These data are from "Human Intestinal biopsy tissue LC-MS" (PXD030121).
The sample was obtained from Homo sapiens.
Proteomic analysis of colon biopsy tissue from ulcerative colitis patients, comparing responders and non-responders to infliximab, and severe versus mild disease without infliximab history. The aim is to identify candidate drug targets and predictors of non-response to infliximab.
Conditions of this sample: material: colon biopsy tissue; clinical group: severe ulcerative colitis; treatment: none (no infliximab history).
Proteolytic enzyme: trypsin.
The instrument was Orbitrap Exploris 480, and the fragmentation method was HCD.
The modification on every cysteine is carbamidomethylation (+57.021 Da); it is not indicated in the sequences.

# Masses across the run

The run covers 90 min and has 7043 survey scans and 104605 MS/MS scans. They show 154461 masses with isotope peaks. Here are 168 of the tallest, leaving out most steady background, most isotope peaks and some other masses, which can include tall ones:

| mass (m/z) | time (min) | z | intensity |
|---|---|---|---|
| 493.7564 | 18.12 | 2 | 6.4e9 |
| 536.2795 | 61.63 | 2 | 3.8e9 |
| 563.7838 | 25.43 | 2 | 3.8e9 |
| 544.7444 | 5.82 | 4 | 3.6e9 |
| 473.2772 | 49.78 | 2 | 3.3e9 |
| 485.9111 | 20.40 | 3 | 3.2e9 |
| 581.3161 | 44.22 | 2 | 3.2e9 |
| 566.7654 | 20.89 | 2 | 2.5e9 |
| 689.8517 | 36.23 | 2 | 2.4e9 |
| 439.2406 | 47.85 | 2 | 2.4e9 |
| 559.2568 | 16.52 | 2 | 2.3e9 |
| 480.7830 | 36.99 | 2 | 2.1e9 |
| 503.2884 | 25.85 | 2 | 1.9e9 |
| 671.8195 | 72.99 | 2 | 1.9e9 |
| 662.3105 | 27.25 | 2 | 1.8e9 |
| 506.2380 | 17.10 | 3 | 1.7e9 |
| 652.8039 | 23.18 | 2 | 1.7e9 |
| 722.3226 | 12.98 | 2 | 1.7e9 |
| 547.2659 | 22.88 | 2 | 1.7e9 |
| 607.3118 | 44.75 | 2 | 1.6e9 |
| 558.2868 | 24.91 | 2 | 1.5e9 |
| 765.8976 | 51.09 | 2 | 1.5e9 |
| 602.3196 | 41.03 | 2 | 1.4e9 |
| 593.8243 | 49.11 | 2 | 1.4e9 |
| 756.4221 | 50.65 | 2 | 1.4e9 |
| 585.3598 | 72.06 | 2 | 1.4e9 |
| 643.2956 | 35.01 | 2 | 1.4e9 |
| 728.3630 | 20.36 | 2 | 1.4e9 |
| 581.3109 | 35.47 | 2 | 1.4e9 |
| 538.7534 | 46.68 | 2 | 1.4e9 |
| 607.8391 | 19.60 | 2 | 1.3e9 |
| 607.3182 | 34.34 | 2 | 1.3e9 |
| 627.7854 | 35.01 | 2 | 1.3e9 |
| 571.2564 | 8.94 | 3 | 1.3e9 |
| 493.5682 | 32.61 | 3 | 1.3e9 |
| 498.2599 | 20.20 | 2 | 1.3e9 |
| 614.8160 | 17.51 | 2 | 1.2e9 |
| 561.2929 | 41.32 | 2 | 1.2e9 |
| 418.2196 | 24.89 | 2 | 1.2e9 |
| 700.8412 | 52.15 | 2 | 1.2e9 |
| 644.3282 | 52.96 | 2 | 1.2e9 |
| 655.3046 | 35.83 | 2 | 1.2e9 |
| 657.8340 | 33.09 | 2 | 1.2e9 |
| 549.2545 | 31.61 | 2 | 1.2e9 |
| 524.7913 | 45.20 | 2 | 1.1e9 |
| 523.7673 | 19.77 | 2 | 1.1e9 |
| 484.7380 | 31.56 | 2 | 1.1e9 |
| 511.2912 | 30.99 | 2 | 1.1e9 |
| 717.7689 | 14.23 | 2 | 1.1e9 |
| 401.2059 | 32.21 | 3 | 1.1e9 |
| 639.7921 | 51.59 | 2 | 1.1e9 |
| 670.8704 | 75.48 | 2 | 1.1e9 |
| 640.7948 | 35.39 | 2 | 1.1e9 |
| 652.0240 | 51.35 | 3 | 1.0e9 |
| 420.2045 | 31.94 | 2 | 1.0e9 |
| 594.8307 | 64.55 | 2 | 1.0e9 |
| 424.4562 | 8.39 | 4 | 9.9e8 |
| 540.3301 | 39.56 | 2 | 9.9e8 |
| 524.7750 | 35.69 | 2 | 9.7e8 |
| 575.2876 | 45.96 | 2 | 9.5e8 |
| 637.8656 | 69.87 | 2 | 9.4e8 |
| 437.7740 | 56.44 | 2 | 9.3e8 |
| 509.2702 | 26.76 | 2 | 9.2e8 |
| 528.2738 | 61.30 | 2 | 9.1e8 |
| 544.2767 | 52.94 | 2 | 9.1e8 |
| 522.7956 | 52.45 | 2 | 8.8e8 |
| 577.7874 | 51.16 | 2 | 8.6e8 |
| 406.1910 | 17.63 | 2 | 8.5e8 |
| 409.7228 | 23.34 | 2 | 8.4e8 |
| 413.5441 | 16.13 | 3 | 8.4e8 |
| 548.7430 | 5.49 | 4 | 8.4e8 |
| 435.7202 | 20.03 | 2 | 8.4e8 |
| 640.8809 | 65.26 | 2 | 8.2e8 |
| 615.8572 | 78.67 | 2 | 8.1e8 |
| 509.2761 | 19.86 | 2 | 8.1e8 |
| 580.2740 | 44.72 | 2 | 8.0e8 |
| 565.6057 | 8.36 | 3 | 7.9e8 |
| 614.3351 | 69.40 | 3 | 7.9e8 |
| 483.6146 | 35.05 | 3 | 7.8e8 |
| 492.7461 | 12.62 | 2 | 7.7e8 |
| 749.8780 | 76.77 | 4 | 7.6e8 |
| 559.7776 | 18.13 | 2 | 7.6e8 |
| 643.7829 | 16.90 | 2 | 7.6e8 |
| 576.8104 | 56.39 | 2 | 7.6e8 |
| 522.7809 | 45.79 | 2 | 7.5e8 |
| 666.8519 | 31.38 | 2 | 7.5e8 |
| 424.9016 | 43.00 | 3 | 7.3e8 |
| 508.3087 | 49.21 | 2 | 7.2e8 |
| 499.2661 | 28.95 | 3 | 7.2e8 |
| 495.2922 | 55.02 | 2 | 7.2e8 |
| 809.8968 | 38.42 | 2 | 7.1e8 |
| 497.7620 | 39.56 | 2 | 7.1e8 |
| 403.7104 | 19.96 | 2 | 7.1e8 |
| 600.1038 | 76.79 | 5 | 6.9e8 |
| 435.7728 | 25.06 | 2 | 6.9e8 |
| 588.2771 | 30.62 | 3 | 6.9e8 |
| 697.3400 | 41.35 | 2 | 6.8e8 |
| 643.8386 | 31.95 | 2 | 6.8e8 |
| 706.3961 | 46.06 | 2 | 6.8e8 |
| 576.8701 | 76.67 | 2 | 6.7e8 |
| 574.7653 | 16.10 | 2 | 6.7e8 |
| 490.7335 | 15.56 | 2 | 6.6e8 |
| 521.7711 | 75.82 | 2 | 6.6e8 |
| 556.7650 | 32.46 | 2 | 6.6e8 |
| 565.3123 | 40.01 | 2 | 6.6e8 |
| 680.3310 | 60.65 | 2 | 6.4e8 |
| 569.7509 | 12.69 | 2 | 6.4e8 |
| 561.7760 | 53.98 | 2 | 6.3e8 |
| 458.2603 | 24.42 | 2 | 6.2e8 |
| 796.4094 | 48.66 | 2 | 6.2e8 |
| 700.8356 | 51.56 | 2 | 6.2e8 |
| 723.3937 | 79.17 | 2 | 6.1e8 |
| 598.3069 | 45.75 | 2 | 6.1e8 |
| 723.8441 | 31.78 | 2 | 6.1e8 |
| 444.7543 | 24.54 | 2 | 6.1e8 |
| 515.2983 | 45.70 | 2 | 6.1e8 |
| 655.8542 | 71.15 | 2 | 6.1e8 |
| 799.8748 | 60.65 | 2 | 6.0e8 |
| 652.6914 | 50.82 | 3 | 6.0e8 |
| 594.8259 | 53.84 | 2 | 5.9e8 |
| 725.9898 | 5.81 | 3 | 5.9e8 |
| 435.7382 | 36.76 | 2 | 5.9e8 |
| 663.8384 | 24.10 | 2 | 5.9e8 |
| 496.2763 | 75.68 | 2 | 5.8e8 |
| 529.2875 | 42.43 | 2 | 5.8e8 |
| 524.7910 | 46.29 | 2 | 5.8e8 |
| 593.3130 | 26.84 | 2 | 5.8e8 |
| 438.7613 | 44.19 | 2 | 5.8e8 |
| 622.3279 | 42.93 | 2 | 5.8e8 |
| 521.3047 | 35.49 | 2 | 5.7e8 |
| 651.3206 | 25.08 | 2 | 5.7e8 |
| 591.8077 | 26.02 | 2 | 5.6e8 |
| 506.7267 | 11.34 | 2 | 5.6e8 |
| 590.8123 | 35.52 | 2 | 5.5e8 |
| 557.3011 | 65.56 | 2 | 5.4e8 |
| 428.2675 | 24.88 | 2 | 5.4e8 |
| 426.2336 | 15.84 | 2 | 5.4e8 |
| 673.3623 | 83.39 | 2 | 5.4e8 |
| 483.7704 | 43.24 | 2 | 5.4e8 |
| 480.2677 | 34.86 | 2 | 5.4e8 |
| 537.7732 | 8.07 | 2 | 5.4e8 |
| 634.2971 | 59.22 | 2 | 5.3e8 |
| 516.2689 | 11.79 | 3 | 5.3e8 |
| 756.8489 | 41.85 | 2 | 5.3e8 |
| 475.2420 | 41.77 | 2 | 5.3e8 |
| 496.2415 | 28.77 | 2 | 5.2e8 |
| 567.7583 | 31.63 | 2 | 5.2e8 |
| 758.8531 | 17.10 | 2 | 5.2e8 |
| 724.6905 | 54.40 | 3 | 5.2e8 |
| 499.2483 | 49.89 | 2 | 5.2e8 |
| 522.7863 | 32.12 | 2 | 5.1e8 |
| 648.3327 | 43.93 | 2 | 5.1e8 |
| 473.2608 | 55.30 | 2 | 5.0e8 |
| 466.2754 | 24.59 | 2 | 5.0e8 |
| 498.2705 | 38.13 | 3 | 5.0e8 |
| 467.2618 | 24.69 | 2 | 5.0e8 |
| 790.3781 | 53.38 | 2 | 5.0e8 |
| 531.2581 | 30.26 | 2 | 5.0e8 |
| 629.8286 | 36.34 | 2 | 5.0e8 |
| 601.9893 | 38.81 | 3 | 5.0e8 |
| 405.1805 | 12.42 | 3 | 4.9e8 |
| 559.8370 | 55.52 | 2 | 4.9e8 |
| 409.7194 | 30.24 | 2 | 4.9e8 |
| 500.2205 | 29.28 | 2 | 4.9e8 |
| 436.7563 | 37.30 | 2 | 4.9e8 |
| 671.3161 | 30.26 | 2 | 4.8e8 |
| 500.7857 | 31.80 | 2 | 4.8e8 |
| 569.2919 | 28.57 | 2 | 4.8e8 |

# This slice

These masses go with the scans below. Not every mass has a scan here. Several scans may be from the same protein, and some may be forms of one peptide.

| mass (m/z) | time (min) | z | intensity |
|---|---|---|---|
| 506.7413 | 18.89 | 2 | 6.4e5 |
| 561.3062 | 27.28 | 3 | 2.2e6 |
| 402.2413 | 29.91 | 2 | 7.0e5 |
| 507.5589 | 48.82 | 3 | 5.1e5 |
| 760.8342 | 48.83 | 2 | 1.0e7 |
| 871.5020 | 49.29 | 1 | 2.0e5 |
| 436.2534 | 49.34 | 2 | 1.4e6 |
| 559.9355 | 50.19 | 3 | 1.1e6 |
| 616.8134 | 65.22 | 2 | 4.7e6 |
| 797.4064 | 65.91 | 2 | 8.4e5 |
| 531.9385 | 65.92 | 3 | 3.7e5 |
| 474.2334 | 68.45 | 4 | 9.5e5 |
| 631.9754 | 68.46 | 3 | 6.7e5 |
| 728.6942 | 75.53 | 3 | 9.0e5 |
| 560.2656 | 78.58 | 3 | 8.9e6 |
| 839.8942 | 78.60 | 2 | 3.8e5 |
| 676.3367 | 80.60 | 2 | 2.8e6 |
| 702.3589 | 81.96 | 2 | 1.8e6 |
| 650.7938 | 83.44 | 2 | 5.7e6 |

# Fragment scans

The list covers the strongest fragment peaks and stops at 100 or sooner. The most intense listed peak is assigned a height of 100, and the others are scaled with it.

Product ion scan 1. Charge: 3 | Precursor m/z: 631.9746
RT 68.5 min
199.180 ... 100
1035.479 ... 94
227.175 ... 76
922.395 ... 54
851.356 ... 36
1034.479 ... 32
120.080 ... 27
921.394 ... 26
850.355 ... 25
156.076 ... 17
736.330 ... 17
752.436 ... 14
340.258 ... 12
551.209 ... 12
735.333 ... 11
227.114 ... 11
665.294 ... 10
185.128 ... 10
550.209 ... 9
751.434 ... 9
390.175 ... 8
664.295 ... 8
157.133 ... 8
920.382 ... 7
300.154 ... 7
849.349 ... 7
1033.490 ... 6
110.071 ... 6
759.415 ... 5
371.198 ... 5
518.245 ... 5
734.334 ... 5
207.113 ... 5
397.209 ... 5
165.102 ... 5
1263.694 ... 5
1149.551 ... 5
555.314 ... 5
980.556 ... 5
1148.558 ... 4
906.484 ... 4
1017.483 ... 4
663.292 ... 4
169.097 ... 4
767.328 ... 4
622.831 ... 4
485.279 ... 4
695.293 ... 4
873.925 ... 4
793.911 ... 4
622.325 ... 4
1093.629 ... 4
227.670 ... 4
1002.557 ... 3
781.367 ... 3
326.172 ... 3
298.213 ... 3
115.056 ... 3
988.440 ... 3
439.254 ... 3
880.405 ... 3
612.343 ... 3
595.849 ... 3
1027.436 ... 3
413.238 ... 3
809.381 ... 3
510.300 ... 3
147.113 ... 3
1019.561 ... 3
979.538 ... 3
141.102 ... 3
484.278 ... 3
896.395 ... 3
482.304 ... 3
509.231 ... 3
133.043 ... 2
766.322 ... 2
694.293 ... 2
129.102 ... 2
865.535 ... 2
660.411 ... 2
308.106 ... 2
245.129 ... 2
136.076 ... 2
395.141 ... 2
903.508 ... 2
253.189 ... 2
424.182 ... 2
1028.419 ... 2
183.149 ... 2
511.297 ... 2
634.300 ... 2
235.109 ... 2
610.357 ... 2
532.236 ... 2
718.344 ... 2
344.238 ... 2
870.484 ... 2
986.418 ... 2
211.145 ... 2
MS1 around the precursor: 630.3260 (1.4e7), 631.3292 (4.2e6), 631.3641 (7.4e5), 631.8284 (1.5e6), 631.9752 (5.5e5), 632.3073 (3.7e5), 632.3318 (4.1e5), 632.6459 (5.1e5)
Fragment ions: {"147.113": "y1 +K", "612.343": "y5", "759.415": "y6 +F", "906.484": "y7 +F", "1019.561": "y8 +L", "1263.694": "y10 +PF", "793.911": "y13++ +ADH", "873.925": "y14++ +C", "308.106": "b2 +FC", "988.440": "b8", "129.102": "y1-H2O", "110.071": "imm H", "120.080": "imm F", "133.043": "imm C(cam)"}
Peptide: FCADHPFLFFIQHSK - 90%
Protein: Serpin B6 (SERPINB6, P35237)

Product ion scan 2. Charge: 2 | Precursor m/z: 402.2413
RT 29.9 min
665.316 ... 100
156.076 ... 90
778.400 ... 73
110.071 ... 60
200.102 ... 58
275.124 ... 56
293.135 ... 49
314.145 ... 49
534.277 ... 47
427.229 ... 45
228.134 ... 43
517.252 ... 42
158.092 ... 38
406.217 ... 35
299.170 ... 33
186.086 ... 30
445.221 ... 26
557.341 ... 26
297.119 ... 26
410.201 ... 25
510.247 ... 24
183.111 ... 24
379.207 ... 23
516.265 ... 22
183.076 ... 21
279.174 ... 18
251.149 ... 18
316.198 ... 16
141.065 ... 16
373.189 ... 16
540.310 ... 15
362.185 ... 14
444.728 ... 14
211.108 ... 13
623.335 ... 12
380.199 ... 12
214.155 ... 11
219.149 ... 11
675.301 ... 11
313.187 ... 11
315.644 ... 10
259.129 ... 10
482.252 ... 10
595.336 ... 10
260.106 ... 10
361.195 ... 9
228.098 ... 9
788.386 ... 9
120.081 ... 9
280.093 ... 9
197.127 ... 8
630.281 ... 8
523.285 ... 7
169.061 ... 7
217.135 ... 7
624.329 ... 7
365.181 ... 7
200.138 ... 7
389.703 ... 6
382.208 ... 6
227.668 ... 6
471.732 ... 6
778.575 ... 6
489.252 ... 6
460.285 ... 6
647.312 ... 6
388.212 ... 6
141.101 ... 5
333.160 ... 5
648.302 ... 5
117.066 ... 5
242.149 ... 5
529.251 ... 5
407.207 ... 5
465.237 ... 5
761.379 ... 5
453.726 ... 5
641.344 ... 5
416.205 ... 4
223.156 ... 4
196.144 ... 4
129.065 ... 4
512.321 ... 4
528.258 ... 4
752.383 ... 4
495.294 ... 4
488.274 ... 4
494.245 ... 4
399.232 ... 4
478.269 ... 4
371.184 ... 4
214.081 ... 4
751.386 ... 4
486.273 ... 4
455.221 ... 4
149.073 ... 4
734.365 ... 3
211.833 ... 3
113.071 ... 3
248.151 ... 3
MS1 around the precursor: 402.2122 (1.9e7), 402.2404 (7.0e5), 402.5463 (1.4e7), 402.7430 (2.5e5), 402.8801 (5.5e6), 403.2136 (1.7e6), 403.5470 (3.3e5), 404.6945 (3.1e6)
Fragment ions: nothing assigned
Peptide: not identified

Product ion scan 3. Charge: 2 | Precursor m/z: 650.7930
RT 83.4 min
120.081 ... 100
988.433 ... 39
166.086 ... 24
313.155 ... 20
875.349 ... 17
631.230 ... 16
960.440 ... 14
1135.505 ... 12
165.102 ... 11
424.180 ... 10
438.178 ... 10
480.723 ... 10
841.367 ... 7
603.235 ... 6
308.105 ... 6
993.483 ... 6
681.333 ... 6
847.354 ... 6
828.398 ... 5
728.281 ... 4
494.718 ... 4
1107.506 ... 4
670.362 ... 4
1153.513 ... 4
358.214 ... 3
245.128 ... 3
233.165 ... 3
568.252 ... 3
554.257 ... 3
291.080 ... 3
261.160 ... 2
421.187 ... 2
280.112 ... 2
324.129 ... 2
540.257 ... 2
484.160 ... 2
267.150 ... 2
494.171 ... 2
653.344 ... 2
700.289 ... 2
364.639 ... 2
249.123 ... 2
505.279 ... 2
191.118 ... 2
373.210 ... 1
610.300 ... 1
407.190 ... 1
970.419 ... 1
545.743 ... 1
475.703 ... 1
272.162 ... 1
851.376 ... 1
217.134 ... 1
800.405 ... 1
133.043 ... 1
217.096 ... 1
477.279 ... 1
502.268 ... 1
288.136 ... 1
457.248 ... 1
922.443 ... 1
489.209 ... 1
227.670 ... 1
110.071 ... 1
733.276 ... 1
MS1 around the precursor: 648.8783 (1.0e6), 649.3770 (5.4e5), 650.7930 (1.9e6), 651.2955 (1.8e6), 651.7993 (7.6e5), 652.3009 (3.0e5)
Compared with scan 1, the neutral mass is about 593.33 Da lighter. The peaks in common include scan 1's b2 and b8. Moved by the same mass: scan 1's y6 to 166.086 (y1 here), y7 to 313.155 (y2 here), y10 to 670.362 (y5 here).
Fragment ions: {"166.086": "y1 +F", "313.155": "y2 +F", "670.362": "y5 +PFL", "922.443": "y7 +DH", "993.483": "y8 +A", "1153.513": "y9 +C", "308.105": "b2 +FC", "494.171": "b4 +AD", "631.230": "b5 +H", "728.281": "b6 +P", "364.639": "b6++", "875.349": "b7 +F", "438.178": "b7++", "988.433": "b8 +L", "494.718": "b8++", "1135.505": "b9 +F", "568.252": "b9++", "970.419": "b8-H2O", "280.112": "a2", "603.235": "a5", "700.289": "a6", "847.354": "a7", "960.440": "a8", "1107.506": "a9", "217.134": "internal-PF-CO", "233.165": "internal-FL-CO", "245.128": "internal-PF", "261.160": "internal-FL", "324.129": "internal-ADH", "358.214": "internal-PFL", "484.160": "internal-CADH", "505.279": "internal-PFLF", "110.071": "imm H", "120.081": "imm F", "133.043": "imm C(cam)"}
Peptide: FCADHPFLFF - 99%
Protein: Serpin B6 (SERPINB6, P35237) (or a close relative)

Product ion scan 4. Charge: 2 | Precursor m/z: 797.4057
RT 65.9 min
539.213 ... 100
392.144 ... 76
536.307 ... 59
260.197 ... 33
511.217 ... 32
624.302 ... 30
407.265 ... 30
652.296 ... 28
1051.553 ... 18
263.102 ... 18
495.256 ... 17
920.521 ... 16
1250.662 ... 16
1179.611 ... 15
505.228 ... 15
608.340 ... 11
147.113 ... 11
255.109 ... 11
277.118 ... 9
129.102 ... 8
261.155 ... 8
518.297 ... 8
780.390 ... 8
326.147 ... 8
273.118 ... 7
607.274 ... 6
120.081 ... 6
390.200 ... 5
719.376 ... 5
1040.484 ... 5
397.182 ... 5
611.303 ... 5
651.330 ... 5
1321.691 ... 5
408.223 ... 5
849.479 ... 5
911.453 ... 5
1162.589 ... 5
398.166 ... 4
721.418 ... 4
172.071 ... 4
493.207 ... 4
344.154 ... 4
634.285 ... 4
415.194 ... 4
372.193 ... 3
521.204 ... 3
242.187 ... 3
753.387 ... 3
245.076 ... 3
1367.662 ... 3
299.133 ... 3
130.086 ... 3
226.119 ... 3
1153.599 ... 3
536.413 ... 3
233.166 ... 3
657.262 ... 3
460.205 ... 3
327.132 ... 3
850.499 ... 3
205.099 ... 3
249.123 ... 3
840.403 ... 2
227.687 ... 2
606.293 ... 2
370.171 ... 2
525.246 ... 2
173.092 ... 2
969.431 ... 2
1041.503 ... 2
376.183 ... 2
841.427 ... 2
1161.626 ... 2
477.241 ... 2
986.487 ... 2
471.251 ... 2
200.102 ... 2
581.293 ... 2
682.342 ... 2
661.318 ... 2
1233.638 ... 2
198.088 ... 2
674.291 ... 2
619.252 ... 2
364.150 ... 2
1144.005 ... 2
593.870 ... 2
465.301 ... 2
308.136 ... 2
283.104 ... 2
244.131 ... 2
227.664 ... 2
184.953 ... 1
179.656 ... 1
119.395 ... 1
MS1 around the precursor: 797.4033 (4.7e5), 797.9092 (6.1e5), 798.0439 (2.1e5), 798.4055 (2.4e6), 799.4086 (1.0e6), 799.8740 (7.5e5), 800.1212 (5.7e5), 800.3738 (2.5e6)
Fragment ions: {"147.113": "y1 +K", "261.155": "y2 +N", "408.223": "y3 +F", "495.256": "y4 +S", "608.340": "y5 +L", "721.418": "y6 +I", "849.479": "y7 +Q", "920.521": "y8 +A", "1051.553": "y9 +M", "1179.611": "y10 +Q", "1250.662": "y11 +A", "1321.691": "y12 +A", "172.071": "b2 +GN", "273.118": "b3 +T", "344.154": "b4 +A", "415.194": "b5 +A", "674.291": "b7 +QM", "129.102": "y1-H2O", "130.086": "y1-NH3", "244.131": "y2-NH3", "477.241": "y4-H2O", "1162.589": "y10-NH3", "1233.638": "y11-NH3", "255.109": "b3-H2O", "326.147": "b4-H2O", "327.132": "b4-NH3", "397.182": "b5-H2O", "398.166": "b5-NH3", "525.246": "b6-H2O", "657.262": "b7-NH3", "969.431": "b10-NH3", "120.081": "imm F"}
Peptide: GNTAAQMAQILSFNK - 99%
Protein: Serpin B6 (SERPINB6, P35237)

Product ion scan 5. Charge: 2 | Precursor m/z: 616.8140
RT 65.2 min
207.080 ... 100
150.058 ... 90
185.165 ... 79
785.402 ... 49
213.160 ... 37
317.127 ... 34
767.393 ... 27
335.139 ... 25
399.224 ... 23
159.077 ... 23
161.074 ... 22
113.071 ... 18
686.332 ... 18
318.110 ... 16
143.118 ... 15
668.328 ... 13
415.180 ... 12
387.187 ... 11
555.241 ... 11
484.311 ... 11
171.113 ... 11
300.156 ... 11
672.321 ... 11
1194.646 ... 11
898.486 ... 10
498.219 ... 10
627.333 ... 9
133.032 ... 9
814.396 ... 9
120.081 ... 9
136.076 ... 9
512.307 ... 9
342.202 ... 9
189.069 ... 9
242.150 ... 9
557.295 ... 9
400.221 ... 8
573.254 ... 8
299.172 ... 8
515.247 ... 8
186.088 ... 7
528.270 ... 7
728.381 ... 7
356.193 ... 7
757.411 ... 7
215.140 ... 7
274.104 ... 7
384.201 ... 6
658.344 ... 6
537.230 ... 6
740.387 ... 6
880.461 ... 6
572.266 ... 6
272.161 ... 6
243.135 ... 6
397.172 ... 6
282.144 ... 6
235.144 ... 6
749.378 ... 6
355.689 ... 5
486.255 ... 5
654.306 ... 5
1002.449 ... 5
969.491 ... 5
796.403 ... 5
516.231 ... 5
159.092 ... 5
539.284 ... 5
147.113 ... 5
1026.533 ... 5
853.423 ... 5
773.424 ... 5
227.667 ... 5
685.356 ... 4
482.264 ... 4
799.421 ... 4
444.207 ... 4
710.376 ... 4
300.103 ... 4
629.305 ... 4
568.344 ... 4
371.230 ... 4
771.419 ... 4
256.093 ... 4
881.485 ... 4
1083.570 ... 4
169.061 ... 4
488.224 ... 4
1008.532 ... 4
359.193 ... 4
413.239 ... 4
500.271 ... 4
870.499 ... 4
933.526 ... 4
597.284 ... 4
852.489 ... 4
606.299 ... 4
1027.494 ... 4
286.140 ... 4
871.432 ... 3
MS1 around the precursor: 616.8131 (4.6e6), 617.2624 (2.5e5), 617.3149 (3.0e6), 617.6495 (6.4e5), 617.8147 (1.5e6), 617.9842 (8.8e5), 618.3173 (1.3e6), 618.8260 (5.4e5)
Fragment ions: {"150.058": "y1 +M", "207.080": "y2 +G", "335.139": "y3 +Q", "213.160": "b2 +VI", "342.202": "b3 +E", "399.224": "b4 +G", "512.307": "b5 +L", "627.333": "b6 +D", "728.381": "b7 +T", "785.402": "b8 +G", "898.486": "b9 +L", "1083.570": "b11 +QG", "189.069": "y2-H2O", "317.127": "y3-H2O", "318.110": "y3-NH3", "1002.449": "y10-H2O", "710.376": "b7-H2O", "767.393": "b8-H2O", "1008.532": "b10-H2O", "185.165": "a2", "371.230": "a4", "484.311": "a5", "757.411": "a8", "143.118": "internal-GL-CO", "159.077": "internal-TG", "171.113": "internal-GL", "186.088": "internal-QG", "215.140": "internal-IE-CO", "242.150": "internal-LQ", "243.135": "internal-IE", "256.093": "internal-DTG-H2O", "272.161": "internal-TGL", "274.104": "internal-DTG", "282.144": "internal-IEG-H2O", "286.140": "internal-GLD", "299.172": "internal-GLQ", "300.156": "internal-IEG", "356.193": "internal-GLQG", "387.187": "internal-GLDT", "400.221": "internal-TGLQ", "413.239": "internal-IEGL", "415.180": "internal-EGLD"}
Peptide: VIEGLDTGLQGM - 99%
Protein: Peptidyl-prolyl cis-trans isomerase FKBP10 (FKBP10, Q96AY3)

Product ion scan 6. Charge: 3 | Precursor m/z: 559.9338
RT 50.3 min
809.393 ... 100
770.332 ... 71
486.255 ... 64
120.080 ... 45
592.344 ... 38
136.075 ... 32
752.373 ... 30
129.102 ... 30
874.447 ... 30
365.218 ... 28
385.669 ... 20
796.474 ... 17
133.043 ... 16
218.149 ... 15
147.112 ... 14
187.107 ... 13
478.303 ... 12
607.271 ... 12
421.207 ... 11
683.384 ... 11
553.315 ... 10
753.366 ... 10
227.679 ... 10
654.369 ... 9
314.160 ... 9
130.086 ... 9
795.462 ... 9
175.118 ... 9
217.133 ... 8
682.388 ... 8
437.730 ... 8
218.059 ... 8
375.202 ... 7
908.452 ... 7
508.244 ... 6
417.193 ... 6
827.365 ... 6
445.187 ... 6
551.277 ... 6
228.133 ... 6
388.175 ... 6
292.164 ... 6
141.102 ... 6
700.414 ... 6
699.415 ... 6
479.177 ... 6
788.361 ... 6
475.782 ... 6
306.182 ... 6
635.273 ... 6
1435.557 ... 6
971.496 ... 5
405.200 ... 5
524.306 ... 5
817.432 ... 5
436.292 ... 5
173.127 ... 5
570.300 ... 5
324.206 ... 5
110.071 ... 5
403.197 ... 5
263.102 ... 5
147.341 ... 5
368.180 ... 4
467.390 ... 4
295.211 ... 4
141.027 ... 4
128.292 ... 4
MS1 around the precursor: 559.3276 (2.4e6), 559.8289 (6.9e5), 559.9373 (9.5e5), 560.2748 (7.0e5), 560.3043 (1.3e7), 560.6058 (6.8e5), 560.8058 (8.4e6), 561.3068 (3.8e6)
Fragment ions: {"147.112": "y1 +K", "218.149": "y2 +A", "365.218": "y3 +F", "478.303": "y4 +L", "592.344": "y5 +N", "752.373": "y6 +C", "809.393": "y7 +G", "405.200": "y7++", "908.452": "y8 +V", "292.164": "b2 +YK", "421.207": "b3 +E", "508.244": "b4 +S", "770.332": "b6 +FD", "385.669": "b6++", "129.102": "y1-H2O", "130.086": "y1-NH3", "368.180": "y6-NH3++", "403.197": "b3-H2O", "218.059": "internal-GC", "228.133": "internal-NL", "263.102": "internal-FD", "375.202": "internal-NLF", "445.187": "internal-GCNL", "479.177": "internal-ESFD", "120.080": "imm F", "133.043": "imm C(cam)", "136.075": "imm Y"}
Peptide: YKESFDVGCNLFAK - 99%
Protein: Chloride intracellular channel protein 2 (CLIC2, O15247)

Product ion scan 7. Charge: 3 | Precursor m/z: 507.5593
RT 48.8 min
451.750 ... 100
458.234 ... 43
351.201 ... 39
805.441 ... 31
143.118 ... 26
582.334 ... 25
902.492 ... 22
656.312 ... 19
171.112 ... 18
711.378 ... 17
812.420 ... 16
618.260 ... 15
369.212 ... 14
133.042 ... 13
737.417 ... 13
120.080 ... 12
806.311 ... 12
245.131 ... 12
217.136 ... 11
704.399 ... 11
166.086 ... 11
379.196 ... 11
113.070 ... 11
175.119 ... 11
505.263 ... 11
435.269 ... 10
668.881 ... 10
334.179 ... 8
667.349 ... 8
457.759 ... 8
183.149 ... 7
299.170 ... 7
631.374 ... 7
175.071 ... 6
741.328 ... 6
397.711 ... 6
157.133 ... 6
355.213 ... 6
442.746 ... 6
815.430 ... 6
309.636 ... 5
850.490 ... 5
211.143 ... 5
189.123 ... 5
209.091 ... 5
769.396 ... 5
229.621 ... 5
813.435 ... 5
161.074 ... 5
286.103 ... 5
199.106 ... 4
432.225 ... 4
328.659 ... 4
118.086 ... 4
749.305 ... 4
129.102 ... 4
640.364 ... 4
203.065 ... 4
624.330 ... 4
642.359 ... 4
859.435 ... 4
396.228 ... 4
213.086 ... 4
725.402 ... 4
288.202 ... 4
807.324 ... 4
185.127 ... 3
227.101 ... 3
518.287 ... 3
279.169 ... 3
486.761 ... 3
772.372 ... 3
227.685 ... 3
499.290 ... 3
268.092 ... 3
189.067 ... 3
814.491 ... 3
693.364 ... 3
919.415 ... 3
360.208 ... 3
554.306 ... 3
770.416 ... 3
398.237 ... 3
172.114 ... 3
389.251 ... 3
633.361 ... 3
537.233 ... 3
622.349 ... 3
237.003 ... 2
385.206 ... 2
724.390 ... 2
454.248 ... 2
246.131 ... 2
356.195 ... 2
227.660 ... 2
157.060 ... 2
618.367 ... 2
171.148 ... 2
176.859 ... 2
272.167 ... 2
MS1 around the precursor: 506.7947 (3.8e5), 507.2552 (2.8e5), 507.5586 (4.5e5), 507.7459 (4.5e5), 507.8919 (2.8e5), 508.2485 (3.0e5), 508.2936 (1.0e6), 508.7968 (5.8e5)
Fragment ions: {"175.119": "y1 +R", "458.234": "y4 +PGE", "229.621": "y4++", "618.260": "y5 +C", "309.636": "y5++", "749.305": "y6 +M", "919.415": "y8 +LG", "189.067": "b2 +GM", "772.372": "b8", "161.074": "a2", "133.042": "imm C(cam)"}
Peptide: GMDQGLLGMCPGER - 90%
Protein: Peptidyl-prolyl cis-trans isomerase FKBP10 (FKBP10, Q96AY3)

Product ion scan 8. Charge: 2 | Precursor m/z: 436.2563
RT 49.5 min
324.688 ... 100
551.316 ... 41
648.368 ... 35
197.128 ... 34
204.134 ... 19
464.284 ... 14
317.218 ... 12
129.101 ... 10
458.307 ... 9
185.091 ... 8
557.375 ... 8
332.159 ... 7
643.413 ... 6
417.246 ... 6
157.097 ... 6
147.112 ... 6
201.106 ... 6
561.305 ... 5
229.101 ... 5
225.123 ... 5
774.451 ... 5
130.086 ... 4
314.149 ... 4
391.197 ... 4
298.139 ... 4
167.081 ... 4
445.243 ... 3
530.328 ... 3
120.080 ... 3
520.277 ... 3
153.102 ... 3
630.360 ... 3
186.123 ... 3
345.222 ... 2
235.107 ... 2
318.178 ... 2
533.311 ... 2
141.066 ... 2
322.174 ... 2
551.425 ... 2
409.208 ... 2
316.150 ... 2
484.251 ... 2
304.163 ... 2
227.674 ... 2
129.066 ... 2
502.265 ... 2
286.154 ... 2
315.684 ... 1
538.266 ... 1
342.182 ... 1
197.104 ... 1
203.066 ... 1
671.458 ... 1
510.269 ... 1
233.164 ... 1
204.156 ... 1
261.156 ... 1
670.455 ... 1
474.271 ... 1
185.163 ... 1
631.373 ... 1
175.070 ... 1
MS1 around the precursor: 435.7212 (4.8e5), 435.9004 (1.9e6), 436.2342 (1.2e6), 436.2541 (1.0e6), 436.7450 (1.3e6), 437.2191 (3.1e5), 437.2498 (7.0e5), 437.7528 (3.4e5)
Fragment ions: {"147.112": "y1 +K", "261.156": "y2 +N", "318.178": "y3 +G", "417.246": "y4 +V", "530.328": "y5 +L", "643.413": "y6 +I", "774.451": "y7 +M", "229.101": "b2 +PM", "342.182": "b3 +I", "129.101": "y1-H2O", "130.086": "y1-NH3", "201.106": "a2"}
Peptide: PMILVGNK - 90%
Protein: Ras-related protein Rap-1A (RAP1A, P62834) (or a close relative)

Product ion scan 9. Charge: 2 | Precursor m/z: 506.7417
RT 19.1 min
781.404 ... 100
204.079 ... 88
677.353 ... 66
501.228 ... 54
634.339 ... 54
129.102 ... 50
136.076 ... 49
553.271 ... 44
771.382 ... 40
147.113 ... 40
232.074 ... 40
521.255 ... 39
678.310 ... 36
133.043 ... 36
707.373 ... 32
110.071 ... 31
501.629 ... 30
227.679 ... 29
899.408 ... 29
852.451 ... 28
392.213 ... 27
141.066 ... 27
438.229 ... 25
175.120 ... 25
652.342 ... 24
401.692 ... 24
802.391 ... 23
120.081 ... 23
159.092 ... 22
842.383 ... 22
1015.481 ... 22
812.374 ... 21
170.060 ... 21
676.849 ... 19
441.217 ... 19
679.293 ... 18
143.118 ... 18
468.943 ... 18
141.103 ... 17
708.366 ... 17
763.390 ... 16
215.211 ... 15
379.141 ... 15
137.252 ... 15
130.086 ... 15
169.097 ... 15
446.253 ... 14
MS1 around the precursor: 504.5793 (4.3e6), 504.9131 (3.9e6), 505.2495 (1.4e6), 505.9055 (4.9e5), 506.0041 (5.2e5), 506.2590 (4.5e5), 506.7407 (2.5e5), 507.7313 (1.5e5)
Fragment ions: {"147.113": "y1 +K", "392.213": "y4 +SSA", "521.255": "y5 +E", "634.339": "y6 +L", "781.404": "y7 +F", "852.451": "y8 +A", "232.074": "b2 +CA", "379.141": "b3 +F", "129.102": "y1-H2O", "130.086": "y1-NH3", "763.390": "y7-H2O", "133.043": "a1", "204.079": "a2", "120.081": "imm F"}
Peptide: CAFLESSAK - 99%
Protein: Ras-related protein Rap-1A (RAP1A, P62834) (or a close relative)

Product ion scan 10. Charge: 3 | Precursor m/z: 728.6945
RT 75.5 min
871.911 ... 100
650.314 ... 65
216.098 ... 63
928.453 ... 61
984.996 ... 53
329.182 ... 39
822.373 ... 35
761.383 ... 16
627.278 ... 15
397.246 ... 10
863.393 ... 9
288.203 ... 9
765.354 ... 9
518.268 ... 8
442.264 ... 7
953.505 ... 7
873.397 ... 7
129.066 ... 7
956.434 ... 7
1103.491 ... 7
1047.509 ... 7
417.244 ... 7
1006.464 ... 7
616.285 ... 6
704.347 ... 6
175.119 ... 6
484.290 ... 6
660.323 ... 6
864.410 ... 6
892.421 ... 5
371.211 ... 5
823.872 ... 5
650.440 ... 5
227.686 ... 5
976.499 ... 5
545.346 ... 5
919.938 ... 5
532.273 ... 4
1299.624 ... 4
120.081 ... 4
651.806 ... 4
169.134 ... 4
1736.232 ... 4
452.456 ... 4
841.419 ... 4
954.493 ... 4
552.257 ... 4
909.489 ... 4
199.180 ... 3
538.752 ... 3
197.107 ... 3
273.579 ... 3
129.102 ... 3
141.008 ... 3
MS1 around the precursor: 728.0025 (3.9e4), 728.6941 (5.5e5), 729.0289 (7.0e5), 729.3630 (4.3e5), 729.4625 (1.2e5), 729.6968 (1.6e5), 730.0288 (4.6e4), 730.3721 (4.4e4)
Fragment ions: nothing assigned
Peptide: no peptide assigned

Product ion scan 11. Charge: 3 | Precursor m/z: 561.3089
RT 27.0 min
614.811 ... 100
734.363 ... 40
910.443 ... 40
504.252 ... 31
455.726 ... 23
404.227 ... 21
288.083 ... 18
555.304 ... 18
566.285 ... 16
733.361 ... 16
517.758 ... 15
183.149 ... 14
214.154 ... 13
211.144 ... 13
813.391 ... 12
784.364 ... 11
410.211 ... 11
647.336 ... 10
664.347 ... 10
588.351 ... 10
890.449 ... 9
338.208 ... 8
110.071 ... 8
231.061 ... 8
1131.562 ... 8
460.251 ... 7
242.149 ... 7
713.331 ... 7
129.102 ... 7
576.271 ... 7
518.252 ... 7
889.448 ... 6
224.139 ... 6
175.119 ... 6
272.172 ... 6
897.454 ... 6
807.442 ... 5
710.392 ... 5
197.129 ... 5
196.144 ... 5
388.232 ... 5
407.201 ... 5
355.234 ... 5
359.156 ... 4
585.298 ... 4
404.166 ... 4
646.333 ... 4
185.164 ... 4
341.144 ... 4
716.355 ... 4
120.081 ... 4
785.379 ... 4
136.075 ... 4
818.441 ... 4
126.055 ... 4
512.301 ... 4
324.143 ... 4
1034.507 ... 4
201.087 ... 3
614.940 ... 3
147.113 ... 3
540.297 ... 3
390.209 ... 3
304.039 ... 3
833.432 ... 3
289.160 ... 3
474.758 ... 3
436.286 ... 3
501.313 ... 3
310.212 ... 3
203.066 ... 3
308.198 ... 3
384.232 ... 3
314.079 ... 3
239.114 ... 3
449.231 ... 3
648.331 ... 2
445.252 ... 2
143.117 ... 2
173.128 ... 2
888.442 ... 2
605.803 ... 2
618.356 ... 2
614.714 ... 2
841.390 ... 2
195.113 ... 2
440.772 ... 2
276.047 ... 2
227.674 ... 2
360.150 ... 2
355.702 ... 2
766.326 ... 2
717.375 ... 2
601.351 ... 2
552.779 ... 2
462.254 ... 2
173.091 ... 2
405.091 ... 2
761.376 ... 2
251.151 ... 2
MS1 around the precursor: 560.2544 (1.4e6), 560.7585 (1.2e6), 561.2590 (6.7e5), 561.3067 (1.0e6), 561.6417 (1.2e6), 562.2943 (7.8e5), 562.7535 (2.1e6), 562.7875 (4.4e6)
Fragment ions: {"175.119": "y1 +R", "390.209": "y4 +SGA", "576.271": "y6 +GE", "713.331": "y7 +H", "784.364": "y8 +A", "897.454": "y9 +L", "449.231": "y9++", "1034.507": "y10 +H", "517.758": "y10++", "1131.562": "y11 +P", "566.285": "y11++", "614.811": "y12++ +P", "664.347": "y13++ +V", "242.149": "b2 +QL", "355.234": "b3 +I", "605.803": "y12-H2O++", "224.139": "b2-H2O", "338.208": "b3-NH3", "436.286": "b4-H2O", "384.232": "b7-H2O++", "440.772": "b8-H2O++", "214.154": "a2", "555.304": "p-H2O+++", "310.212": "internal-IVP", "445.252": "internal-PPHL", "110.071": "imm H"}
Peptide: QLIVPPHLAHGESGAR - 99%
Protein: Peptidyl-prolyl cis-trans isomerase FKBP10 (FKBP10, Q96AY3)
Likely also present: DDGVSWSTPR [z=2] - b2 231.061, y2 272.172, b3 288.083, y4 460.251, y5 646.333, y6 733.361, y8 889.448

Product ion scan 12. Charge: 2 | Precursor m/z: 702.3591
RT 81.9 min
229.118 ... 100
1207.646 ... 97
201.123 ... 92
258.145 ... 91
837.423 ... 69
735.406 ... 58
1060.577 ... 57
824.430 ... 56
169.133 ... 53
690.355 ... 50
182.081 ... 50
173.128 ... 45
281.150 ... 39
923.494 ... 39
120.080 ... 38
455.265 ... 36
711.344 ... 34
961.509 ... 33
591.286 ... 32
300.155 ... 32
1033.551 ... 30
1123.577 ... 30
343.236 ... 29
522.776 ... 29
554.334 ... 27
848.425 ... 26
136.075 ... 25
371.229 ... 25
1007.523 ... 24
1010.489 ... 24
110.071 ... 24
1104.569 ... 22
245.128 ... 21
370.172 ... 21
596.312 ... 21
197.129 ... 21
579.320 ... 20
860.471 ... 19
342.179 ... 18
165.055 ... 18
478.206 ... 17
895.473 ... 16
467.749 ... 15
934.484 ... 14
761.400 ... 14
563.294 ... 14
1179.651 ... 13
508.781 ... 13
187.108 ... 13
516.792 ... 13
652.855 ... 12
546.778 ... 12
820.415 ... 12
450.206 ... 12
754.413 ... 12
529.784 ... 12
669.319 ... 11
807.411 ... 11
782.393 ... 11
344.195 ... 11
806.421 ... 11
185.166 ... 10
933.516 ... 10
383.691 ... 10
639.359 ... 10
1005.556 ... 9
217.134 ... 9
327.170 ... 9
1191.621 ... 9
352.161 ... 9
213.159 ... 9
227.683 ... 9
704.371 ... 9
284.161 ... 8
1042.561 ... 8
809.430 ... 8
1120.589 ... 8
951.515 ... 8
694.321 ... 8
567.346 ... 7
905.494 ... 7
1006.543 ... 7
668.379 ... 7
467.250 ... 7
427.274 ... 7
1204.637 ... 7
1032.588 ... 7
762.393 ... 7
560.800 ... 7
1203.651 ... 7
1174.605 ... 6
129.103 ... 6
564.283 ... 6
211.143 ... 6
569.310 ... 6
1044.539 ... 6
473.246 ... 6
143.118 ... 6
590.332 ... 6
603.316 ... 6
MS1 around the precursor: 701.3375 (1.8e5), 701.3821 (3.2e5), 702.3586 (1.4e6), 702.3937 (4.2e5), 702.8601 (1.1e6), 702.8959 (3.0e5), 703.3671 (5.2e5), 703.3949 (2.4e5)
Fragment ions: {"182.081": "y1 +Y", "281.150": "y2 +V", "735.406": "y6", "1007.523": "y9 +GTN", "1104.569": "y10 +P", "229.118": "b2 +DL", "300.155": "b3 +A", "669.319": "b7", "1010.489": "b10 +PPF", "1123.577": "b11 +L", "1204.637": "b12-H2O", "201.123": "a2", "342.179": "internal-PPF", "370.172": "internal-PGTN", "455.265": "internal-PPFL", "554.334": "internal-PPFLV", "120.080": "imm F", "136.075": "imm Y"}
Peptide: DLAPGTNPPFLVY - 99%
Protein: Chloride intracellular channel protein 2 (CLIC2, O15247)

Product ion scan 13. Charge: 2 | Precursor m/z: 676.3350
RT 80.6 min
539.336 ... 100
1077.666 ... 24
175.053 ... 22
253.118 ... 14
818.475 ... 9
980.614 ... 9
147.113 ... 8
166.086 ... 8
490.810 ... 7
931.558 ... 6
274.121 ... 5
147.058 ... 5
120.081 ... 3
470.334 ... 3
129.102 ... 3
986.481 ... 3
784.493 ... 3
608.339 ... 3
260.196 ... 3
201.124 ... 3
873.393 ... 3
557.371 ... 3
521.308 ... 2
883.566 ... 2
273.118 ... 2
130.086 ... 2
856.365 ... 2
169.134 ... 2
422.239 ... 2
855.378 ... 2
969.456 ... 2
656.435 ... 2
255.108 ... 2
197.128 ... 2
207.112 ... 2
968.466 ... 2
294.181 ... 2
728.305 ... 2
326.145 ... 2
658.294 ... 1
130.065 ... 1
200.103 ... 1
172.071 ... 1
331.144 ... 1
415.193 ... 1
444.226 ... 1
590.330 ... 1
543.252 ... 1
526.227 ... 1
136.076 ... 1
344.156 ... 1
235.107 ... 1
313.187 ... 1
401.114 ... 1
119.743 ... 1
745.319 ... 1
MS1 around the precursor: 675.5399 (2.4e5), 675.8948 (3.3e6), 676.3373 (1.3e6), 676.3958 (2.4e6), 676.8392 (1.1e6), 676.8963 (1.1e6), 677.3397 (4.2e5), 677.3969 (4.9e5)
Relative to scan 4, this peptide measures about 242.14 Da lighter. The peaks in common include that scan's b2, b3, b4 and b5. Shifted by that mass: that scan's y3 to 166.086 (y1 here), y4 to 253.118 (y2 here).
Fragment ions: {"166.086": "y1 +F", "253.118": "y2 +S", "172.071": "b2 +GN", "273.118": "b3 +T", "344.156": "b4 +A", "415.193": "b5 +A", "543.252": "b6 +Q", "873.393": "b9 +MAQ", "986.481": "b10 +I", "235.107": "y2-H2O", "255.108": "b3-H2O", "326.145": "b4-H2O", "526.227": "b6-NH3", "728.305": "b8-NH3", "855.378": "b9-H2O", "856.365": "b9-NH3", "968.466": "b10-H2O", "120.081": "imm F"}
Peptide: GNTAAQMAQILSF - 99%
Protein: Serpin B6 (SERPINB6, P35237)

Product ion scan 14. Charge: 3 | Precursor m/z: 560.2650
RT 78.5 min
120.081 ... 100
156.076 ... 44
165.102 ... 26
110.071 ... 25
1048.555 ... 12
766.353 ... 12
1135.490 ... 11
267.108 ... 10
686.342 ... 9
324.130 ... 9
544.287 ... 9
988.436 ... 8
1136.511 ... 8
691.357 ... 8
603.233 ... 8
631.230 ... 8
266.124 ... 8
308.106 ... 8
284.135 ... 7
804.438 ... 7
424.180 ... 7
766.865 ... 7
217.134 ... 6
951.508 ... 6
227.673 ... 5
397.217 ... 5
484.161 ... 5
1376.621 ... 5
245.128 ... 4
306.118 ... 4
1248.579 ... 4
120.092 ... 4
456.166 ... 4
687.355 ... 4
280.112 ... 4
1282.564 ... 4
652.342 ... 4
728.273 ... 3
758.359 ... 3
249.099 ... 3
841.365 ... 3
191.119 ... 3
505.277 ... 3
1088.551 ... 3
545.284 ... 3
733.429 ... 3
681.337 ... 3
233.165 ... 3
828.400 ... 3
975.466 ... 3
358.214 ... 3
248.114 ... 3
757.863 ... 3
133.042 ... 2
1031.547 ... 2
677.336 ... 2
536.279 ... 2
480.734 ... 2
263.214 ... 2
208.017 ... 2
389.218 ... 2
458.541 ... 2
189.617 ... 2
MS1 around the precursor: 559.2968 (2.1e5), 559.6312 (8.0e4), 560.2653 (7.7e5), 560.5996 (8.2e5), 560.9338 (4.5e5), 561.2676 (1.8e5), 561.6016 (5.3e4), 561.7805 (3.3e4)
Compared with scan 1, the neutral mass is about 215.13 Da lighter. The peaks in common include that scan's b2 and b8. Shifted by that mass: that scan's y5 to 397.217 (y3 here), y6 to 544.287 (y4 here), y7 to 691.357 (y5 here), y8 to 804.438 (y6 here), y10 to 1048.555 (y8 here).
Fragment ions: {"156.076": "y1 +H", "284.135": "y2 +Q", "397.217": "y3 +I", "544.287": "y4 +F", "691.357": "y5 +F", "804.438": "y6 +L", "951.508": "y7 +F", "1048.555": "y8 +P", "686.342": "y11++ +ADH", "766.353": "y12++ +C", "308.106": "b2 +FC", "631.230": "b5 +ADH", "728.273": "b6 +P", "988.436": "b8 +FL", "1135.490": "b9 +F", "1282.564": "b10 +F", "266.124": "y2-H2O", "267.108": "y2-NH3", "1031.547": "y8-NH3", "677.336": "y11-H2O++", "280.112": "a2", "603.233": "a5", "217.134": "internal-PF-CO", "245.128": "internal-PF", "324.130": "internal-ADH", "358.214": "internal-PFL", "389.218": "internal-FIQ", "484.161": "internal-CADH", "505.277": "internal-PFLF", "110.071": "imm H", "120.081": "imm F", "133.042": "imm C(cam)"}
Peptide: FCADHPFLFFIQH - 99%
Protein: Serpin B6 (SERPINB6, P35237)

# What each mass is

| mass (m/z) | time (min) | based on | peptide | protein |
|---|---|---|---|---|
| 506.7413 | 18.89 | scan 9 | CAFLESSAK | RAP1A (or a close relative) |
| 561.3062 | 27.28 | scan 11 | QLIVPPHLAHGESGAR | FKBP10 |
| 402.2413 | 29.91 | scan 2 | unknown | - |
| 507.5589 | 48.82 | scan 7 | GMDQGLLGMCPGER | FKBP10 |
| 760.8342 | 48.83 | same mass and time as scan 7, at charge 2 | GMDQGLLGMCPGER | FKBP10 |
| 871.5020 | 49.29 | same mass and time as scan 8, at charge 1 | PMILVGNK | RAP1A (or a close relative) |
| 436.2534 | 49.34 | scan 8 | PMILVGNK | RAP1A (or a close relative) |
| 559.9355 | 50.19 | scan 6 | YKESFDVGCNLFAK | CLIC2 |
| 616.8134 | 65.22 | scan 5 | VIEGLDTGLQGM | FKBP10 |
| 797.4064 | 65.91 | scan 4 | GNTAAQMAQILSFNK | SERPINB6 |
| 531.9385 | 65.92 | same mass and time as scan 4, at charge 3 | GNTAAQMAQILSFNK | SERPINB6 |
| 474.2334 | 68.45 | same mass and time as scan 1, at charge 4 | FCADHPFLFFIQHSK | SERPINB6 |
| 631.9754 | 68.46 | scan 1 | FCADHPFLFFIQHSK | SERPINB6 |
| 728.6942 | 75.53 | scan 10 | unknown | - |
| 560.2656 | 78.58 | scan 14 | FCADHPFLFFIQH | SERPINB6 |
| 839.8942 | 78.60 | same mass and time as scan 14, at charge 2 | FCADHPFLFFIQH | SERPINB6 |
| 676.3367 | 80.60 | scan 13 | GNTAAQMAQILSF | SERPINB6 |
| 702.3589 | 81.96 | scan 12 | DLAPGTNPPFLVY | CLIC2 |
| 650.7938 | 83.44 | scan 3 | FCADHPFLFF | SERPINB6 (or a close relative) |

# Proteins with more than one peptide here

- Scans 1, 3, 4, 13 and 14: 5 peptides of Serpin B6 (SERPINB6, P35237). These scans cover residues 47-61 and 349-363 of its 376 residues. 1 of the peptides could also come from a close relative.
- Scans 5, 7 and 11: 3 peptides of Peptidyl-prolyl cis-trans isomerase FKBP10 (FKBP10, Q96AY3). These scans cover residues 213-226, 435-446 and 453-468 of its 582 residues.
- Scans 6 and 12: 2 peptides of Chloride intracellular channel protein 2 (CLIC2, O15247). These scans cover residues 63-75 and 106-119 of its 247 residues.
- Scans 8 and 9: 2 peptides of Ras-related protein Rap-1A (RAP1A, P62834). These scans cover residues 110-117 and 141-149 of its 184 residues. Each could also come from a close relative.